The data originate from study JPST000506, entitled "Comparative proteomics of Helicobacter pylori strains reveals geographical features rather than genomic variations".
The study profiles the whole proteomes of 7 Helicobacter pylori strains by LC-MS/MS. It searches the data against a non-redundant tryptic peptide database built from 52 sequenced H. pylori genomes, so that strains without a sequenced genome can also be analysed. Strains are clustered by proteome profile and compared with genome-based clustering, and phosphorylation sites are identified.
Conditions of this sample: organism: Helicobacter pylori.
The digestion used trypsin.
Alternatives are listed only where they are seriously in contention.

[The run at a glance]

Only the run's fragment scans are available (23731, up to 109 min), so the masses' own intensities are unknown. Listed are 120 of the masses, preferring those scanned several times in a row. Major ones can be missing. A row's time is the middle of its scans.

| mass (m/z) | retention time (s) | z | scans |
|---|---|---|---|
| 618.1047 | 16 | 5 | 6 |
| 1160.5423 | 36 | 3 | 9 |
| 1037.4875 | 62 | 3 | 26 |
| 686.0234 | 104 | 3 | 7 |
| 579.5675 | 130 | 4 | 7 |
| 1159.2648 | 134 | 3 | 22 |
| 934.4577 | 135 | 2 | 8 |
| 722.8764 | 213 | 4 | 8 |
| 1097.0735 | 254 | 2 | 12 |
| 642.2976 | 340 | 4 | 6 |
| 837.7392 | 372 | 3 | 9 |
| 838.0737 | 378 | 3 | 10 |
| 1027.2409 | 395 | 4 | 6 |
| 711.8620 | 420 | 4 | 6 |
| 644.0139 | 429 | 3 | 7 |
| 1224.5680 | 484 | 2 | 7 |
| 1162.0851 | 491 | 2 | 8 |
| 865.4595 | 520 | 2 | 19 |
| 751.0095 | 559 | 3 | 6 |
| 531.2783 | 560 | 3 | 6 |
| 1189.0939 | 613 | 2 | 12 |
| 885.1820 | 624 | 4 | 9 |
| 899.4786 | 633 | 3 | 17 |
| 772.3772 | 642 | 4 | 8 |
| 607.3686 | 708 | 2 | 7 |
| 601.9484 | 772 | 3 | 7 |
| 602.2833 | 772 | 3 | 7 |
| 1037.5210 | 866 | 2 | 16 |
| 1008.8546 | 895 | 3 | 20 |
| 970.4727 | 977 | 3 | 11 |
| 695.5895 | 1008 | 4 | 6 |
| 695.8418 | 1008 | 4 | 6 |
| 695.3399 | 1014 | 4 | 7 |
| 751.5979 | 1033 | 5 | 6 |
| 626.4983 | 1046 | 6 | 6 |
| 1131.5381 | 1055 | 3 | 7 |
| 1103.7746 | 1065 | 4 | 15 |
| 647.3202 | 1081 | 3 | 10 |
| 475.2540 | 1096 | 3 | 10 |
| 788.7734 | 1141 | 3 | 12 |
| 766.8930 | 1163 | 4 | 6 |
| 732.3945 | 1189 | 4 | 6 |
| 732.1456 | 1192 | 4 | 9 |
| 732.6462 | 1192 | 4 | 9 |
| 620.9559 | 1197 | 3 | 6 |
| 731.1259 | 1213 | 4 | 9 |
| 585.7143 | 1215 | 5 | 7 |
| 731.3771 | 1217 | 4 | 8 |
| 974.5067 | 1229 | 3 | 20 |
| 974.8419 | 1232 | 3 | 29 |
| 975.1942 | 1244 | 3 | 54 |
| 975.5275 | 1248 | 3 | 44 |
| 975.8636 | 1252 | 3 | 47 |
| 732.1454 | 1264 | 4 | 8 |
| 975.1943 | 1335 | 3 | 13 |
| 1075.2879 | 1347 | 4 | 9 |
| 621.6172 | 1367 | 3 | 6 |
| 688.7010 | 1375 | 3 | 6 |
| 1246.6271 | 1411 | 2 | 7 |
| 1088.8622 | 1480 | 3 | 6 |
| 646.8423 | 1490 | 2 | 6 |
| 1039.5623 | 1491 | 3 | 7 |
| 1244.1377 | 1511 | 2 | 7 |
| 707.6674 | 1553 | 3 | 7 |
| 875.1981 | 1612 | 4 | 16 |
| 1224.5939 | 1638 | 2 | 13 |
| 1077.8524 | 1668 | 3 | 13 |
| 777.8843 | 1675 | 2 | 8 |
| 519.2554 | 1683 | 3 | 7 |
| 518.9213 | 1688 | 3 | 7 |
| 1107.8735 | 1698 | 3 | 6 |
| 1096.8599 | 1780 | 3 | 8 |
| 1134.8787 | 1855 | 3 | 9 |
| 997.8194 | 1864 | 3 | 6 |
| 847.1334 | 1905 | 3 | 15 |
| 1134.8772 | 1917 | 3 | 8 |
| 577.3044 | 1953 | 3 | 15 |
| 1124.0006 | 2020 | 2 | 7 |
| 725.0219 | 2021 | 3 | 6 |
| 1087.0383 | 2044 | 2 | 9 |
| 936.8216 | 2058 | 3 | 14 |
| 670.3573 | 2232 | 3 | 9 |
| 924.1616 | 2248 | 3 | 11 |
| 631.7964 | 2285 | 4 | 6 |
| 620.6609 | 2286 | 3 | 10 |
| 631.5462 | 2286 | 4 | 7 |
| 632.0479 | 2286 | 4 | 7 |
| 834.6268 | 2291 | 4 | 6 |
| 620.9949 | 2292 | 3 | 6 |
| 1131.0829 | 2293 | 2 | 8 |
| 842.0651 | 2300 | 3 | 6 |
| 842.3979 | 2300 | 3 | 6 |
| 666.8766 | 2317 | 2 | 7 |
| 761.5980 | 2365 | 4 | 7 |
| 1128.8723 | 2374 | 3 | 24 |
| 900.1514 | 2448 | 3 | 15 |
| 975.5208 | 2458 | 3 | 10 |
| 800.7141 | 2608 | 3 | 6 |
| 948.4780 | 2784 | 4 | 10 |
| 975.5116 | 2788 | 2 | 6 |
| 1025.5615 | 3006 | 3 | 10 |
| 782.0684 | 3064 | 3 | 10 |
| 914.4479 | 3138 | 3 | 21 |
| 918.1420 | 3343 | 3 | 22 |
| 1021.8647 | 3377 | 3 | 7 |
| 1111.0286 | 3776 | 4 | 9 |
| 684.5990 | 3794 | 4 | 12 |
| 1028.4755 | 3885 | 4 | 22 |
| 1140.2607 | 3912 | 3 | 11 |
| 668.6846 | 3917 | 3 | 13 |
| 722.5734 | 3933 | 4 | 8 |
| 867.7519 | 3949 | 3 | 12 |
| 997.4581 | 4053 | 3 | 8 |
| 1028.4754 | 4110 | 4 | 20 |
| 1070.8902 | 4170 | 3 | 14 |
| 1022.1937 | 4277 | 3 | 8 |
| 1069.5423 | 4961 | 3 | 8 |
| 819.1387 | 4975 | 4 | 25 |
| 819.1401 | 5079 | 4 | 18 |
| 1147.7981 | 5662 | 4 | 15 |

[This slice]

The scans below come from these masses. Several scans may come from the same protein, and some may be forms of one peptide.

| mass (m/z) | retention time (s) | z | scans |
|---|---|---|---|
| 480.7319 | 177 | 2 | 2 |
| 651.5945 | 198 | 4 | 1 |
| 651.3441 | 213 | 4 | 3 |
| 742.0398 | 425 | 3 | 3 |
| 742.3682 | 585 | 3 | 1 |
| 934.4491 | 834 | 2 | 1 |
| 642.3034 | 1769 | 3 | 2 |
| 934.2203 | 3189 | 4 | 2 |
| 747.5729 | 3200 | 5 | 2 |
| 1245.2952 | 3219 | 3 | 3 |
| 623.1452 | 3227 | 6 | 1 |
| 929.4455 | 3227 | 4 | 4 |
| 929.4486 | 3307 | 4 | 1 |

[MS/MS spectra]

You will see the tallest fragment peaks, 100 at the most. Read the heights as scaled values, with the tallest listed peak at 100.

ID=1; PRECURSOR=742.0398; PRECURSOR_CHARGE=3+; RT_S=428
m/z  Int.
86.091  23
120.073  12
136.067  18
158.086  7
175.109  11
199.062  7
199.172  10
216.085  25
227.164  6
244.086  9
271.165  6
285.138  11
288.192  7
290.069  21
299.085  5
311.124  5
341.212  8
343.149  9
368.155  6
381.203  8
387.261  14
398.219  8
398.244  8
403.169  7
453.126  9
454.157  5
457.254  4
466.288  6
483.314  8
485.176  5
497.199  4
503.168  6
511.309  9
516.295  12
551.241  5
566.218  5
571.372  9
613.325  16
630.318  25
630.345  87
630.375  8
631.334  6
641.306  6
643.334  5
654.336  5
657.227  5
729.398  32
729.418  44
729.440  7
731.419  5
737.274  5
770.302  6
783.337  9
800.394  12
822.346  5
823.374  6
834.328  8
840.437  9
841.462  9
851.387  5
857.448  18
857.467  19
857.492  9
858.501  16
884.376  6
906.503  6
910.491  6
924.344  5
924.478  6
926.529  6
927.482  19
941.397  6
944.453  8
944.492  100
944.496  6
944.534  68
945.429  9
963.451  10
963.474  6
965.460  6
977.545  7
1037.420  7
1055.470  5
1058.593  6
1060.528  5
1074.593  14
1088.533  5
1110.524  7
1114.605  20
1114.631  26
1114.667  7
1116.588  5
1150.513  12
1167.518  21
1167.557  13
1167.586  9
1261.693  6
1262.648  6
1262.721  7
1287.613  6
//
Peak annotations:
y5: 630.345
y6 +V: 729.418
y7 +Q: 857.492
y8 +S: 944.534
y10 +GI: 1114.631
y11 +F: 1261.693
b3 +ILN: 341.212
b4 +G: 398.244
b7 +IC(+57.02)E: 800.394
b8 +Y: 963.451
b9 +F: 1110.524
b10 +G: 1167.557
y5-NH3: 613.325
y8-NH3: 927.482
b6-NH3: 654.336
b10-NH3: 1150.513
b11-H2O: 1262.648
internal-EYFG: 497.199
Interpretation: ILNGIC(+57.02)EYFGISQVNEVLR [99%]

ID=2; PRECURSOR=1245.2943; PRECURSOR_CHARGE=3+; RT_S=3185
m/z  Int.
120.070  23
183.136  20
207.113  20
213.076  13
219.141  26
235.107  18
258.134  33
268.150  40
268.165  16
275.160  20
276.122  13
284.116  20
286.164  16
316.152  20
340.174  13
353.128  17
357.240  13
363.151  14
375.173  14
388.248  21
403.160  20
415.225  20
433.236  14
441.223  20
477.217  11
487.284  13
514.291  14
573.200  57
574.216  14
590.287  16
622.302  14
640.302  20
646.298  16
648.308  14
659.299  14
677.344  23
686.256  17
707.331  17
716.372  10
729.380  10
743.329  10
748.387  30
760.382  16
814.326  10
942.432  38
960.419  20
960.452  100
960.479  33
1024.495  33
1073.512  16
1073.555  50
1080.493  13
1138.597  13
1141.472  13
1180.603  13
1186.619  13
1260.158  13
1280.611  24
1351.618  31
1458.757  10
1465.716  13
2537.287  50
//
Peak annotations:
y6: 677.344
y7 +A: 748.387
y9 +PD: 960.452
y10 +L: 1073.555
y11 +L: 1186.619
y14²⁺ +AEA: 729.380
y23: 2537.287
y23-H2O²⁺: 1260.158
b3-H2O: 268.165
b11-NH3: 1180.603
internal-SDI: 316.152
Interpretation: VSVVFQSFGFVPIETPHLEYAEALLPDASSDIQK [60%]

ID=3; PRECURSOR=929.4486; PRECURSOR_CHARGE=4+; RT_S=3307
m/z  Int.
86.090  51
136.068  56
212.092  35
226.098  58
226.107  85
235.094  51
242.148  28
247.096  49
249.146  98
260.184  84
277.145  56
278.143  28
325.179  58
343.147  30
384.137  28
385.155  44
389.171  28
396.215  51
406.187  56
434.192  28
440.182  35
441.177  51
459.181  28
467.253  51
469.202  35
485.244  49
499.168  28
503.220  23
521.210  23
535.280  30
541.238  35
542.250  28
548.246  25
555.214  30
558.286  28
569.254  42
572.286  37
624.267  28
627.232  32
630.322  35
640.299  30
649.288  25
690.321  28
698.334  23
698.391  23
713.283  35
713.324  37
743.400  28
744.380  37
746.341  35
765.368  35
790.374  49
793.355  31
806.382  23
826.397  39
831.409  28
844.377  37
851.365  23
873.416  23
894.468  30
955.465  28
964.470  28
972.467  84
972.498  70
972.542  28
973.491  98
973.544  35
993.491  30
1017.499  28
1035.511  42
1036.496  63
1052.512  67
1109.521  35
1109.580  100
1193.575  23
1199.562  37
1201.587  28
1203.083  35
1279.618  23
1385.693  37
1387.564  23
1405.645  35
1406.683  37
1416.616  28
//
Peak annotations:
y9: 972.498
y10 +H: 1109.580
y12 +YL: 1385.693
y14²⁺ +EF: 831.409
y17²⁺ +NAV: 973.491
y19²⁺ +GT: 1052.512
b4: 569.254
b8: 964.470
b9 +A: 1035.511
y7-H2O: 743.400
y7-NH3: 744.380
y9-NH3: 955.465
y22-H2O²⁺: 1193.575
b9-H2O: 1017.499
Interpretation: YLEYPQVAAYLGQDGTNAVEFYLHPNGDITDLK [90%]

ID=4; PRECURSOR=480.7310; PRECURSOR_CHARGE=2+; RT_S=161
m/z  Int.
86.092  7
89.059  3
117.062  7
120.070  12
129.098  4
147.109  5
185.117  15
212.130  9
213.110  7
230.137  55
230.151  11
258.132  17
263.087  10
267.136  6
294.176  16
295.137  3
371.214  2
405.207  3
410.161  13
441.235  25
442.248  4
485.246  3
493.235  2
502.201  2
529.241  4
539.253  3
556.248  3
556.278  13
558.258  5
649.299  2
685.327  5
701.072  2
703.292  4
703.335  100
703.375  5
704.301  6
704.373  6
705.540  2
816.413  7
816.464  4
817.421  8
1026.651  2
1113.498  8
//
Peak annotations:
y2 +FK: 294.176
y4 +DF: 556.278
y5 +F: 703.335
b3 +EKF: 405.207
y4-NH3: 539.253
y5-H2O: 685.327
b5-H2O: 649.299
a2: 230.151
Interpretation: EKFDFFK [75%]

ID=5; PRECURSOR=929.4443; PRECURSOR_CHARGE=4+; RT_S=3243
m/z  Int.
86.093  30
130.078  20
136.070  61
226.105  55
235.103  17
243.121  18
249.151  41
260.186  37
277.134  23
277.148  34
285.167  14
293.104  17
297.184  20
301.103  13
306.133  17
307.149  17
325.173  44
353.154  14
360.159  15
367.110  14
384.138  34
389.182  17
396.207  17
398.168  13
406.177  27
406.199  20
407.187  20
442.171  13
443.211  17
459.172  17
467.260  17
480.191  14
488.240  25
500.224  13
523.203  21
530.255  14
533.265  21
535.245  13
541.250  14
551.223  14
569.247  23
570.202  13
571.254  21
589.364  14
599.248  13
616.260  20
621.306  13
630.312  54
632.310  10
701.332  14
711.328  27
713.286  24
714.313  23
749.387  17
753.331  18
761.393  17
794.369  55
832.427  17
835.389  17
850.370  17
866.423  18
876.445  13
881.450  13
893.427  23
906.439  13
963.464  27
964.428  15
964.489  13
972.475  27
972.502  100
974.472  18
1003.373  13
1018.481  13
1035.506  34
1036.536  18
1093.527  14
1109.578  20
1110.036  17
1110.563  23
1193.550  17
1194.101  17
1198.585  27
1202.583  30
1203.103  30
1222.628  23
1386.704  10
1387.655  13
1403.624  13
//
Same precursor as scan 3. Recurring here: that scan's b8, b9, y9 and y10.
Peak annotations:
y5: 589.364
y7 +GD: 761.393
y9 +PN: 972.502
y10 +H: 1109.578
y11 +L: 1222.628
y20²⁺: 1110.036
y22²⁺ +GQ: 1202.583
y27³⁺: 974.472
b3 +YLE: 406.199
b6 +YPQ: 794.369
b7 +V: 893.427
b8 +A: 964.489
b9 +A: 1035.506
b10 +Y: 1198.585
y22-H2O²⁺: 1193.550
b9-NH3: 1018.481
internal-YPQ: 389.182
internal-PQVAA: 467.260
Interpretation: YLEYPQVAAYLGQDGTNAVEFYLHPNGDITDLK [90%]

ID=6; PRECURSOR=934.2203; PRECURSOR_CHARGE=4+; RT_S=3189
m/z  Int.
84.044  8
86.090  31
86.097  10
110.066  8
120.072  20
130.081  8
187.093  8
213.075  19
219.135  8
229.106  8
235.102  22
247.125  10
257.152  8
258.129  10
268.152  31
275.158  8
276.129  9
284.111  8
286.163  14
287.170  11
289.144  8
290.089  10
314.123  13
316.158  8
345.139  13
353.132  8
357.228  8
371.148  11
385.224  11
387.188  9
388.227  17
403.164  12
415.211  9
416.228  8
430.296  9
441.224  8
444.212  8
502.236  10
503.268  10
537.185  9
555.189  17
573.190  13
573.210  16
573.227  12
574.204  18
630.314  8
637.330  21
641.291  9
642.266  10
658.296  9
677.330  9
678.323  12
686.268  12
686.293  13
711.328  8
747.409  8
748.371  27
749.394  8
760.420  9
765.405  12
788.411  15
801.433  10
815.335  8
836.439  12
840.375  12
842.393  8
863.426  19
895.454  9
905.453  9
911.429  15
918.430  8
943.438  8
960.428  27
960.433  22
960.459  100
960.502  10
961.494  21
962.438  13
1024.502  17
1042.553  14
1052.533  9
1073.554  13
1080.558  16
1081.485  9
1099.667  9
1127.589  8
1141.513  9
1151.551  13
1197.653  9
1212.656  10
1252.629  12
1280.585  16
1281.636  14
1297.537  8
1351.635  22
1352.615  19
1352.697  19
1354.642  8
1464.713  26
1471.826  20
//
Peak annotations:
y7: 748.371
y8 +D: 863.426
y9 +P: 960.459
y10 +L: 1073.554
b7: 747.409
b11: 1197.653
y9-NH3: 943.438
b10-H2O: 1080.558
imm. E-H2O: 84.044
imm. L/I: 86.097
Interpretation: VSVVFQSFGFVPIETPHLEYAEALLPDASSDIQK [60%]

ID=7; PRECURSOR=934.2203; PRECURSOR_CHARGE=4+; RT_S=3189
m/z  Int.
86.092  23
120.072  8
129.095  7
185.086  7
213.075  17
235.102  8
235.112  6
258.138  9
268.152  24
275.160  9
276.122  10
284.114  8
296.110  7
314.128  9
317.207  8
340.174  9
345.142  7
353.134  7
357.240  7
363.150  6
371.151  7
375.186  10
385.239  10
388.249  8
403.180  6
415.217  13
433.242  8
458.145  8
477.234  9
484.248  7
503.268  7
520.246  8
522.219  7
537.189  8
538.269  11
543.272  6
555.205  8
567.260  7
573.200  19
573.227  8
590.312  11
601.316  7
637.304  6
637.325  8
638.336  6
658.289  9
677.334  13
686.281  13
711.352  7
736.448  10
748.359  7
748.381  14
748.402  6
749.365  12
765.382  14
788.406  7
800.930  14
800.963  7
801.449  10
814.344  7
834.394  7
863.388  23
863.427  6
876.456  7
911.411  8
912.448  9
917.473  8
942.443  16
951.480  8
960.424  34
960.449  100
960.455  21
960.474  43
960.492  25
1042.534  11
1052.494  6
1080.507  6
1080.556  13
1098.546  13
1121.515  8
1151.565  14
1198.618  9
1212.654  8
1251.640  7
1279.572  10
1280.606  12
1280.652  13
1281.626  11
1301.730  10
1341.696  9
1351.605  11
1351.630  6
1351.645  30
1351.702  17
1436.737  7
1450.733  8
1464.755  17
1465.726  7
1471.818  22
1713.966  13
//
Peak annotations:
y3 +IQK: 388.249
y4 +D: 503.268
y5 +S: 590.312
y6 +S: 677.334
y7 +A: 748.381
y8 +D: 863.388
y9 +P: 960.455
b4: 385.239
b9: 951.480
b10 +F: 1098.546
y2-NH3: 258.138
y9-H2O: 942.443
b8-H2O: 876.456
b10-H2O: 1080.556
imm. L/I: 86.092
Interpretation: VSVVFQSFGFVPIETPHLEYAEALLPDASSDIQK [90%]

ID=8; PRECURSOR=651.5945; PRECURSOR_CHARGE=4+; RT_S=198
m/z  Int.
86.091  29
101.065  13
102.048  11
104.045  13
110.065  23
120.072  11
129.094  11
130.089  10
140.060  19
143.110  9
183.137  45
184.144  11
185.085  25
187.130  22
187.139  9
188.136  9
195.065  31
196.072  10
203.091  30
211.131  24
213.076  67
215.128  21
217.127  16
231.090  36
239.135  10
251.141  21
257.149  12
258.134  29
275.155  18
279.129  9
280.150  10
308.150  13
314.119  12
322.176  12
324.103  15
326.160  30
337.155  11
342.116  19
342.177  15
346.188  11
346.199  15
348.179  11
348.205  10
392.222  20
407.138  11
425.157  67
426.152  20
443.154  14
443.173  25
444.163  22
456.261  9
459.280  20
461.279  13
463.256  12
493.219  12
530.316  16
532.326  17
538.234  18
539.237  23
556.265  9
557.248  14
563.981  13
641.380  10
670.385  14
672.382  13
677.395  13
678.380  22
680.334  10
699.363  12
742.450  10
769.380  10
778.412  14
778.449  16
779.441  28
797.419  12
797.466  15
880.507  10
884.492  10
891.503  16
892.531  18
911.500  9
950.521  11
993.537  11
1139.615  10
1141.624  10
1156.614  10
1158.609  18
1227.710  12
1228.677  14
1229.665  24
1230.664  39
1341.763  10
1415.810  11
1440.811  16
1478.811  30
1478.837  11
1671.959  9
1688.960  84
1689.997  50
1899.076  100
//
Peak annotations:
y6: 678.380
y7 +T: 779.441
y8 +L: 892.531
y11 +AHQ: 1228.677
y12 +L: 1341.763
y13 +H: 1478.811
y15 +PI: 1688.960
y17 +PL: 1899.076
y18³⁺ +M: 677.395
y1-NH3: 130.089
y10-H2O: 1139.615
y15-NH3: 1671.959
b4-H2O: 443.173
b5-H2O: 556.265
Interpretation: ETETLMPLPIHLAHQLTFALAQ(+0.98)K [60%] / ETETLMPLPIHLAHQ(+0.98)LTFALAQK [10%]
The fragments leave the site open.

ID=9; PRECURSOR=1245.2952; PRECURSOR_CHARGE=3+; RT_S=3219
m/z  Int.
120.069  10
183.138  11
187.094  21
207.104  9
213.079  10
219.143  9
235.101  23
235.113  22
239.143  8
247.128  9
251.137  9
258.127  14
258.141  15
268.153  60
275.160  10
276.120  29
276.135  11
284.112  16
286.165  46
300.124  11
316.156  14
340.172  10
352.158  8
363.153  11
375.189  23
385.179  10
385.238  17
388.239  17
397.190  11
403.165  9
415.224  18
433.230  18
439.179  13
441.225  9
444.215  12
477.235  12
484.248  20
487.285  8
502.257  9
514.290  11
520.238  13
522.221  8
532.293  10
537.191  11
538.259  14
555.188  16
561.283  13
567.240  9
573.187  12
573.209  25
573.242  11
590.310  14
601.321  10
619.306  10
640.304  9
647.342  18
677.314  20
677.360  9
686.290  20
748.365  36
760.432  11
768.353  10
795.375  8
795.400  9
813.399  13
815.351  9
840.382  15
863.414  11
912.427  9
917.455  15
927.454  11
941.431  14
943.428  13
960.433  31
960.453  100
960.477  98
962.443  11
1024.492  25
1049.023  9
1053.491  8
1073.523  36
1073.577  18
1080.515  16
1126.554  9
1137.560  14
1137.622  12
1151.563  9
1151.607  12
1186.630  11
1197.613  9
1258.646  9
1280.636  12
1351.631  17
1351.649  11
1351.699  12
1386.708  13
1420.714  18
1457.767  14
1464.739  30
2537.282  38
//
Same neutral mass as scan 7, in a different charge state and at about the same time. Recurring here: that scan's b4, y5 and y9.
Peak annotations:
y5: 590.310
y8 +DAS: 863.414
y9 +P: 960.453
y11 +LL: 1186.630
y13 +EA: 1386.708
y14 +A: 1457.767
y19²⁺: 1049.023
y23: 2537.282
y26²⁺ +GFV: 1420.714
b4: 385.238
b11: 1197.613
y2-NH3: 258.141
y9-NH3: 943.428
Interpretation: VSVVFQSFGFVPIETPHLEYAEALLPDASSDIQK [90%]

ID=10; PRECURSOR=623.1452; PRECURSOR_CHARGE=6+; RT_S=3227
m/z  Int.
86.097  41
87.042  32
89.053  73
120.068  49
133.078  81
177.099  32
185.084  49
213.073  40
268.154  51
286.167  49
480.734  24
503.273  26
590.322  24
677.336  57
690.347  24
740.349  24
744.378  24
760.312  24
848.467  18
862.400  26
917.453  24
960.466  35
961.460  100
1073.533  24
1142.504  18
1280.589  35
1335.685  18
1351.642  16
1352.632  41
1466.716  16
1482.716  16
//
Same neutral mass as scan 7, at another charge. The peaks in common include scan 7's y4, y5, y6 and y9.
Peak annotations:
y4: 503.273
y5 +S: 590.322
y6 +S: 677.336
y9 +PDA: 960.466
y9²⁺: 480.734
y10 +L: 1073.533
imm. L/I: 86.097
Interpretation: VSVVFQSFGFVPIETPHLEYAEALLPDASSDIQK [60%]

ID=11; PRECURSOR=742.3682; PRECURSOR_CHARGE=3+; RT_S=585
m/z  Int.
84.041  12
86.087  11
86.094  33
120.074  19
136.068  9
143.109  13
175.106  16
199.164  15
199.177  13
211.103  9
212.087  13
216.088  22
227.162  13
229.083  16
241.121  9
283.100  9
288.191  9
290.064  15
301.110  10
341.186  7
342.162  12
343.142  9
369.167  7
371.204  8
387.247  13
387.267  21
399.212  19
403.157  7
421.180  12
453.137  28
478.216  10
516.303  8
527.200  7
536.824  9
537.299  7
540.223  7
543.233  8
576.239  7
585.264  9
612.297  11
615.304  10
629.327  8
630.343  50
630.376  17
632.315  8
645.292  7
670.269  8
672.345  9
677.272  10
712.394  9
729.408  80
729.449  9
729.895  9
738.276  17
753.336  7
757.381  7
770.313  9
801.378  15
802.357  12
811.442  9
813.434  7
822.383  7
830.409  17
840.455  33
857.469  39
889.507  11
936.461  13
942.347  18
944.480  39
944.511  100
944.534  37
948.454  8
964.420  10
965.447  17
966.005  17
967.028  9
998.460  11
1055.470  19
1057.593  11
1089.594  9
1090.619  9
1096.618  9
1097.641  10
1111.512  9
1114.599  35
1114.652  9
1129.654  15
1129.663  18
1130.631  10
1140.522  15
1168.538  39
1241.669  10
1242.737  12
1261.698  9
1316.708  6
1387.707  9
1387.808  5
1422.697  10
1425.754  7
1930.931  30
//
Against scan 1, this peptide measures about 0.99 Da heavier. Recurring here: that scan's y11. Shifted by that mass: scan 1's b7 to 801.378, b9 to 1111.512, b10 to 1168.538.
Peak annotations:
y3 +VLR: 387.267
y7: 857.469
y8 +S: 944.511
y9 +I: 1057.593
y11 +FG: 1261.698
b6: 672.345
b7 +E: 801.378
b9 +YF: 1111.512
b10 +G: 1168.538
y6-NH3: 712.394
y7-NH3: 840.455
y10-H2O: 1096.618
a2: 199.177
imm. L/I: 86.094
Interpretation: ILN(+0.98)GIC(+57.02)EYFGISQVNEVLR [85%]

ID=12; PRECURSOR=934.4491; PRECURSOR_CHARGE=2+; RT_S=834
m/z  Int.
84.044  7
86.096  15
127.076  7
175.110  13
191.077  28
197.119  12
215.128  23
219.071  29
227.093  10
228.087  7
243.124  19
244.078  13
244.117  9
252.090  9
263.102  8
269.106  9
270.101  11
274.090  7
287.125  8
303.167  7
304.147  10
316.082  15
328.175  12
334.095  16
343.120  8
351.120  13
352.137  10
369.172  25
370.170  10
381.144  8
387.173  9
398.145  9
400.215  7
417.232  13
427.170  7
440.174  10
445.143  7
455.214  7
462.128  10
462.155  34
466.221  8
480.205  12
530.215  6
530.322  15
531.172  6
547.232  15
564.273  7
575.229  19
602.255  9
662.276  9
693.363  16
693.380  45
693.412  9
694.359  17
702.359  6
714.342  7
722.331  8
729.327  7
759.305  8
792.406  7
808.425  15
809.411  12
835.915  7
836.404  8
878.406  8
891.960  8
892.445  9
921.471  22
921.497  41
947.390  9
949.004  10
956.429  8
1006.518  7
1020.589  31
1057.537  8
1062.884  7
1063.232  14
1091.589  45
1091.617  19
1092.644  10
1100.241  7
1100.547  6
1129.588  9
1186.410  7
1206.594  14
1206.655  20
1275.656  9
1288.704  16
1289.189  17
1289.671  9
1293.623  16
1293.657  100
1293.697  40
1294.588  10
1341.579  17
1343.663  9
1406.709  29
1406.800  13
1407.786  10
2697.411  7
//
Peak annotations:
y4: 530.322
y5 +Y: 693.380
y6 +D: 808.425
y7 +L: 921.497
y8 +V: 1020.589
y9 +A: 1091.617
y10 +D: 1206.655
y11 +S: 1293.657
b4: 462.155
b6 +IS: 662.276
b9 +DAV: 947.390
y3-NH3: 400.215
y11-H2O: 1275.656
b4-NH3: 445.143
b7-H2O: 759.305
imm. E-H2O: 84.044
imm. L/I: 86.096
Interpretation: M(+15.99)ADQISDAVLDYIIER [99%]

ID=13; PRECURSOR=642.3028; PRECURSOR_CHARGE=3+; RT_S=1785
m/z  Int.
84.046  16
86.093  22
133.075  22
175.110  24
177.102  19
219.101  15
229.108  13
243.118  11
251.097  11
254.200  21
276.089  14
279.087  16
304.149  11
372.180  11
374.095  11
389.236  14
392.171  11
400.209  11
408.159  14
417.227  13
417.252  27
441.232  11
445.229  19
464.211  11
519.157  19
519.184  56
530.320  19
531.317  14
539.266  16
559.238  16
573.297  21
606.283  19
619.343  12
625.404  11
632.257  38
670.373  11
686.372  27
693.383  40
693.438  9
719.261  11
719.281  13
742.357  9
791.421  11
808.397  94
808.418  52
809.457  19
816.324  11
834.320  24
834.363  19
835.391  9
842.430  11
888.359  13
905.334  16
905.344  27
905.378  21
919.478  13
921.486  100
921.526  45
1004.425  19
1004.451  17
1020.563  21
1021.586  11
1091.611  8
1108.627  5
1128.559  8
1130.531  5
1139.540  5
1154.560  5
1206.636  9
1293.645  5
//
Relative to scan 12, the neutral mass is about 57.00 Da heavier. Shared peaks include scan 12's y4, y5, y6, y7, y9, y10 and y11.
Peak annotations:
y3 +IER: 417.252
y4 +I: 530.320
y5 +Y: 693.383
y6 +D: 808.418
y7 +L: 921.486
y8 +V: 1020.563
y9 +A: 1091.611
y10 +D: 1206.636
y11 +S: 1293.645
b4: 519.184
b5 +I: 632.257
b7 +SD: 834.320
b8 +A: 905.378
b9 +V: 1004.425
y3-NH3: 400.209
b7-H2O: 816.324
imm. L/I: 86.093
Interpretation: (+57.02)-M(+15.99)ADQISDAVLDYIIER [60%] / M(+15.99)AD(+57.02)QISDAVLDYIIER [10%]
The fragments leave the site open.

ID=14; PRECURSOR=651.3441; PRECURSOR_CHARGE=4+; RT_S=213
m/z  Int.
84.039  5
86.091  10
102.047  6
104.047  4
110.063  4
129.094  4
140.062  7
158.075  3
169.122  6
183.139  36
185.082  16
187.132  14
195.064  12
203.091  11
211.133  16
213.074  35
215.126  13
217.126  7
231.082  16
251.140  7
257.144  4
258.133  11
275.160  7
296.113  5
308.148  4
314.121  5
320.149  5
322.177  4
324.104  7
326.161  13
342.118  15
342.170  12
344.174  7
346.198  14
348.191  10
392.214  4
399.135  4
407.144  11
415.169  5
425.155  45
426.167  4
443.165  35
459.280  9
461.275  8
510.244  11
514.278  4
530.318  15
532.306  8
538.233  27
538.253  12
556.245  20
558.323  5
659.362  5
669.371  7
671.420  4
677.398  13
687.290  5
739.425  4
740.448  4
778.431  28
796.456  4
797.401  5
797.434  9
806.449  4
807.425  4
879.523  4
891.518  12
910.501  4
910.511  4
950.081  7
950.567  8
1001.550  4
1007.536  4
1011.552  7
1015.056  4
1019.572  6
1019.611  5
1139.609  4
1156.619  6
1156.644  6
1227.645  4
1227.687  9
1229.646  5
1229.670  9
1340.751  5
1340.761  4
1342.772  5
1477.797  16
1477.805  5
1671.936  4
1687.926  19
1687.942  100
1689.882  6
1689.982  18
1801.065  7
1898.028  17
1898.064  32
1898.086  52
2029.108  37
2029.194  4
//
Peak annotations:
y3 +AQK: 346.198
y4 +L: 459.280
y5 +A: 530.318
y6 +F: 677.398
y7 +T: 778.431
y8 +L: 891.518
y9 +Q: 1019.572
y10 +H: 1156.644
y11 +A: 1227.687
y12 +L: 1340.761
y13 +H: 1477.805
y13²⁺: 739.425
y15 +PI: 1687.942
y16 +L: 1801.065
y17 +P: 1898.086
y18 +M: 2029.108
y18²⁺: 1015.056
y9-H2O: 1001.550
y10-NH3: 1139.609
b4-H2O: 443.165
b5-H2O: 556.245
b6-H2O: 687.290
internal-PLPIHL: 671.420
Interpretation: ETETLMPLPIHLAHQLTFALAQK [99%]

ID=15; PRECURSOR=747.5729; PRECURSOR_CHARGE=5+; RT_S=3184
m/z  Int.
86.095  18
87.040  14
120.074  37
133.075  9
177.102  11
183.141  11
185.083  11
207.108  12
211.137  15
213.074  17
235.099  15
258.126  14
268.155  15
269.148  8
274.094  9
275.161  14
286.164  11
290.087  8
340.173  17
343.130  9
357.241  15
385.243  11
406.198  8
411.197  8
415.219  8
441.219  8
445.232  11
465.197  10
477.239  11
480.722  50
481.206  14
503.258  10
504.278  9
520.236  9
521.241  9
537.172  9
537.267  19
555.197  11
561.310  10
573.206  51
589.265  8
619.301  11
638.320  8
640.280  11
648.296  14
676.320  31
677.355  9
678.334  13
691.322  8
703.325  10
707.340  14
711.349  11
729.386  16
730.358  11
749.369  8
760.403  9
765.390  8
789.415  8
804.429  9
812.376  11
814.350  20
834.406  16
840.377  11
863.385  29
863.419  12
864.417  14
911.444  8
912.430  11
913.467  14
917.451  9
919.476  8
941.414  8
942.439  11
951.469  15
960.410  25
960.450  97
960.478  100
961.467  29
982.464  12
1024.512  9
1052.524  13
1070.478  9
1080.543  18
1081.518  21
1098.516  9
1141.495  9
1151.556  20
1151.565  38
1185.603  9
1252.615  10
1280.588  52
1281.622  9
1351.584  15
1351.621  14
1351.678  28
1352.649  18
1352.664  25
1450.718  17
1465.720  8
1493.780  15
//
Peak annotations:
y6: 677.355
y8 +DA: 863.419
y9 +P: 960.478
y14²⁺: 729.386
b4: 385.243
b27²⁺: 1493.780
b10-H2O: 1080.543
imm. L/I: 86.095
Interpretation: VSVVFQSFGFVPIETPHLEYAEALLPDASSDIQK [60%]

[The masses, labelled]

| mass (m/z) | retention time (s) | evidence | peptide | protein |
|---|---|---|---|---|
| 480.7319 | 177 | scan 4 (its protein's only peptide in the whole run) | EKFDFFK (uncertain) | tpiA, if the peptide is right (rests on one peptide) |
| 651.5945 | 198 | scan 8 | ETETLMPLPIHLAHQLTFALAQ(+0.98)K (uncertain) | metK, if the peptide is right |
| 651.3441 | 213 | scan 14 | ETETLMPLPIHLAHQLTFALAQK | metK |
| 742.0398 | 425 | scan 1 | ILNGIC(+57.02)EYFGISQVNEVLR | a variant or close relative of hisS |
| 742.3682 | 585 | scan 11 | ILN(+0.98)GIC(+57.02)EYFGISQVNEVLR | a variant or close relative of hisS |
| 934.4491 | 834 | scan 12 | M(+15.99)ADQISDAVLDYIIER | metK |
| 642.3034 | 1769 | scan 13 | (+57.02)-M(+15.99)ADQISDAVLDYIIER (uncertain) | metK, if the peptide is right |
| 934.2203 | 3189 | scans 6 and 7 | VSVVFQSFGFVPIETPHLEYAEALLPDASSDIQK | hisS |
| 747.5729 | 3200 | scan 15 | VSVVFQSFGFVPIETPHLEYAEALLPDASSDIQK (uncertain) | hisS, if the peptide is right |
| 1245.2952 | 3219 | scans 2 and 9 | VSVVFQSFGFVPIETPHLEYAEALLPDASSDIQK | hisS |
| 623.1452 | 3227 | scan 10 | VSVVFQSFGFVPIETPHLEYAEALLPDASSDIQK (uncertain) | hisS, if the peptide is right |
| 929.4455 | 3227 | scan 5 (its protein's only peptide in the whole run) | YLEYPQVAAYLGQDGTNAVEFYLHPNGDITDLK | Energy transducer TonB (A0AAC8N023) (rests on one peptide) |
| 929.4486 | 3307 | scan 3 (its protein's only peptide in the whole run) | YLEYPQVAAYLGQDGTNAVEFYLHPNGDITDLK | Energy transducer TonB (A0AAC8N023) (rests on one peptide) |

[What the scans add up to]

- Scans 1, 7, 9 and 11: 2 peptides of Histidine--tRNA ligase (hisS, A0ABD4B5I6) or of its close relatives. Scans 2, 6, 10 and 15 may belong here too.
- Scans 12 and 14: 2 peptides of S-adenosylmethionine synthase (metK, P56460). These scans cover residues 20-35 and 130-152 of its 385 residues. Scans 8 and 13 may belong here too.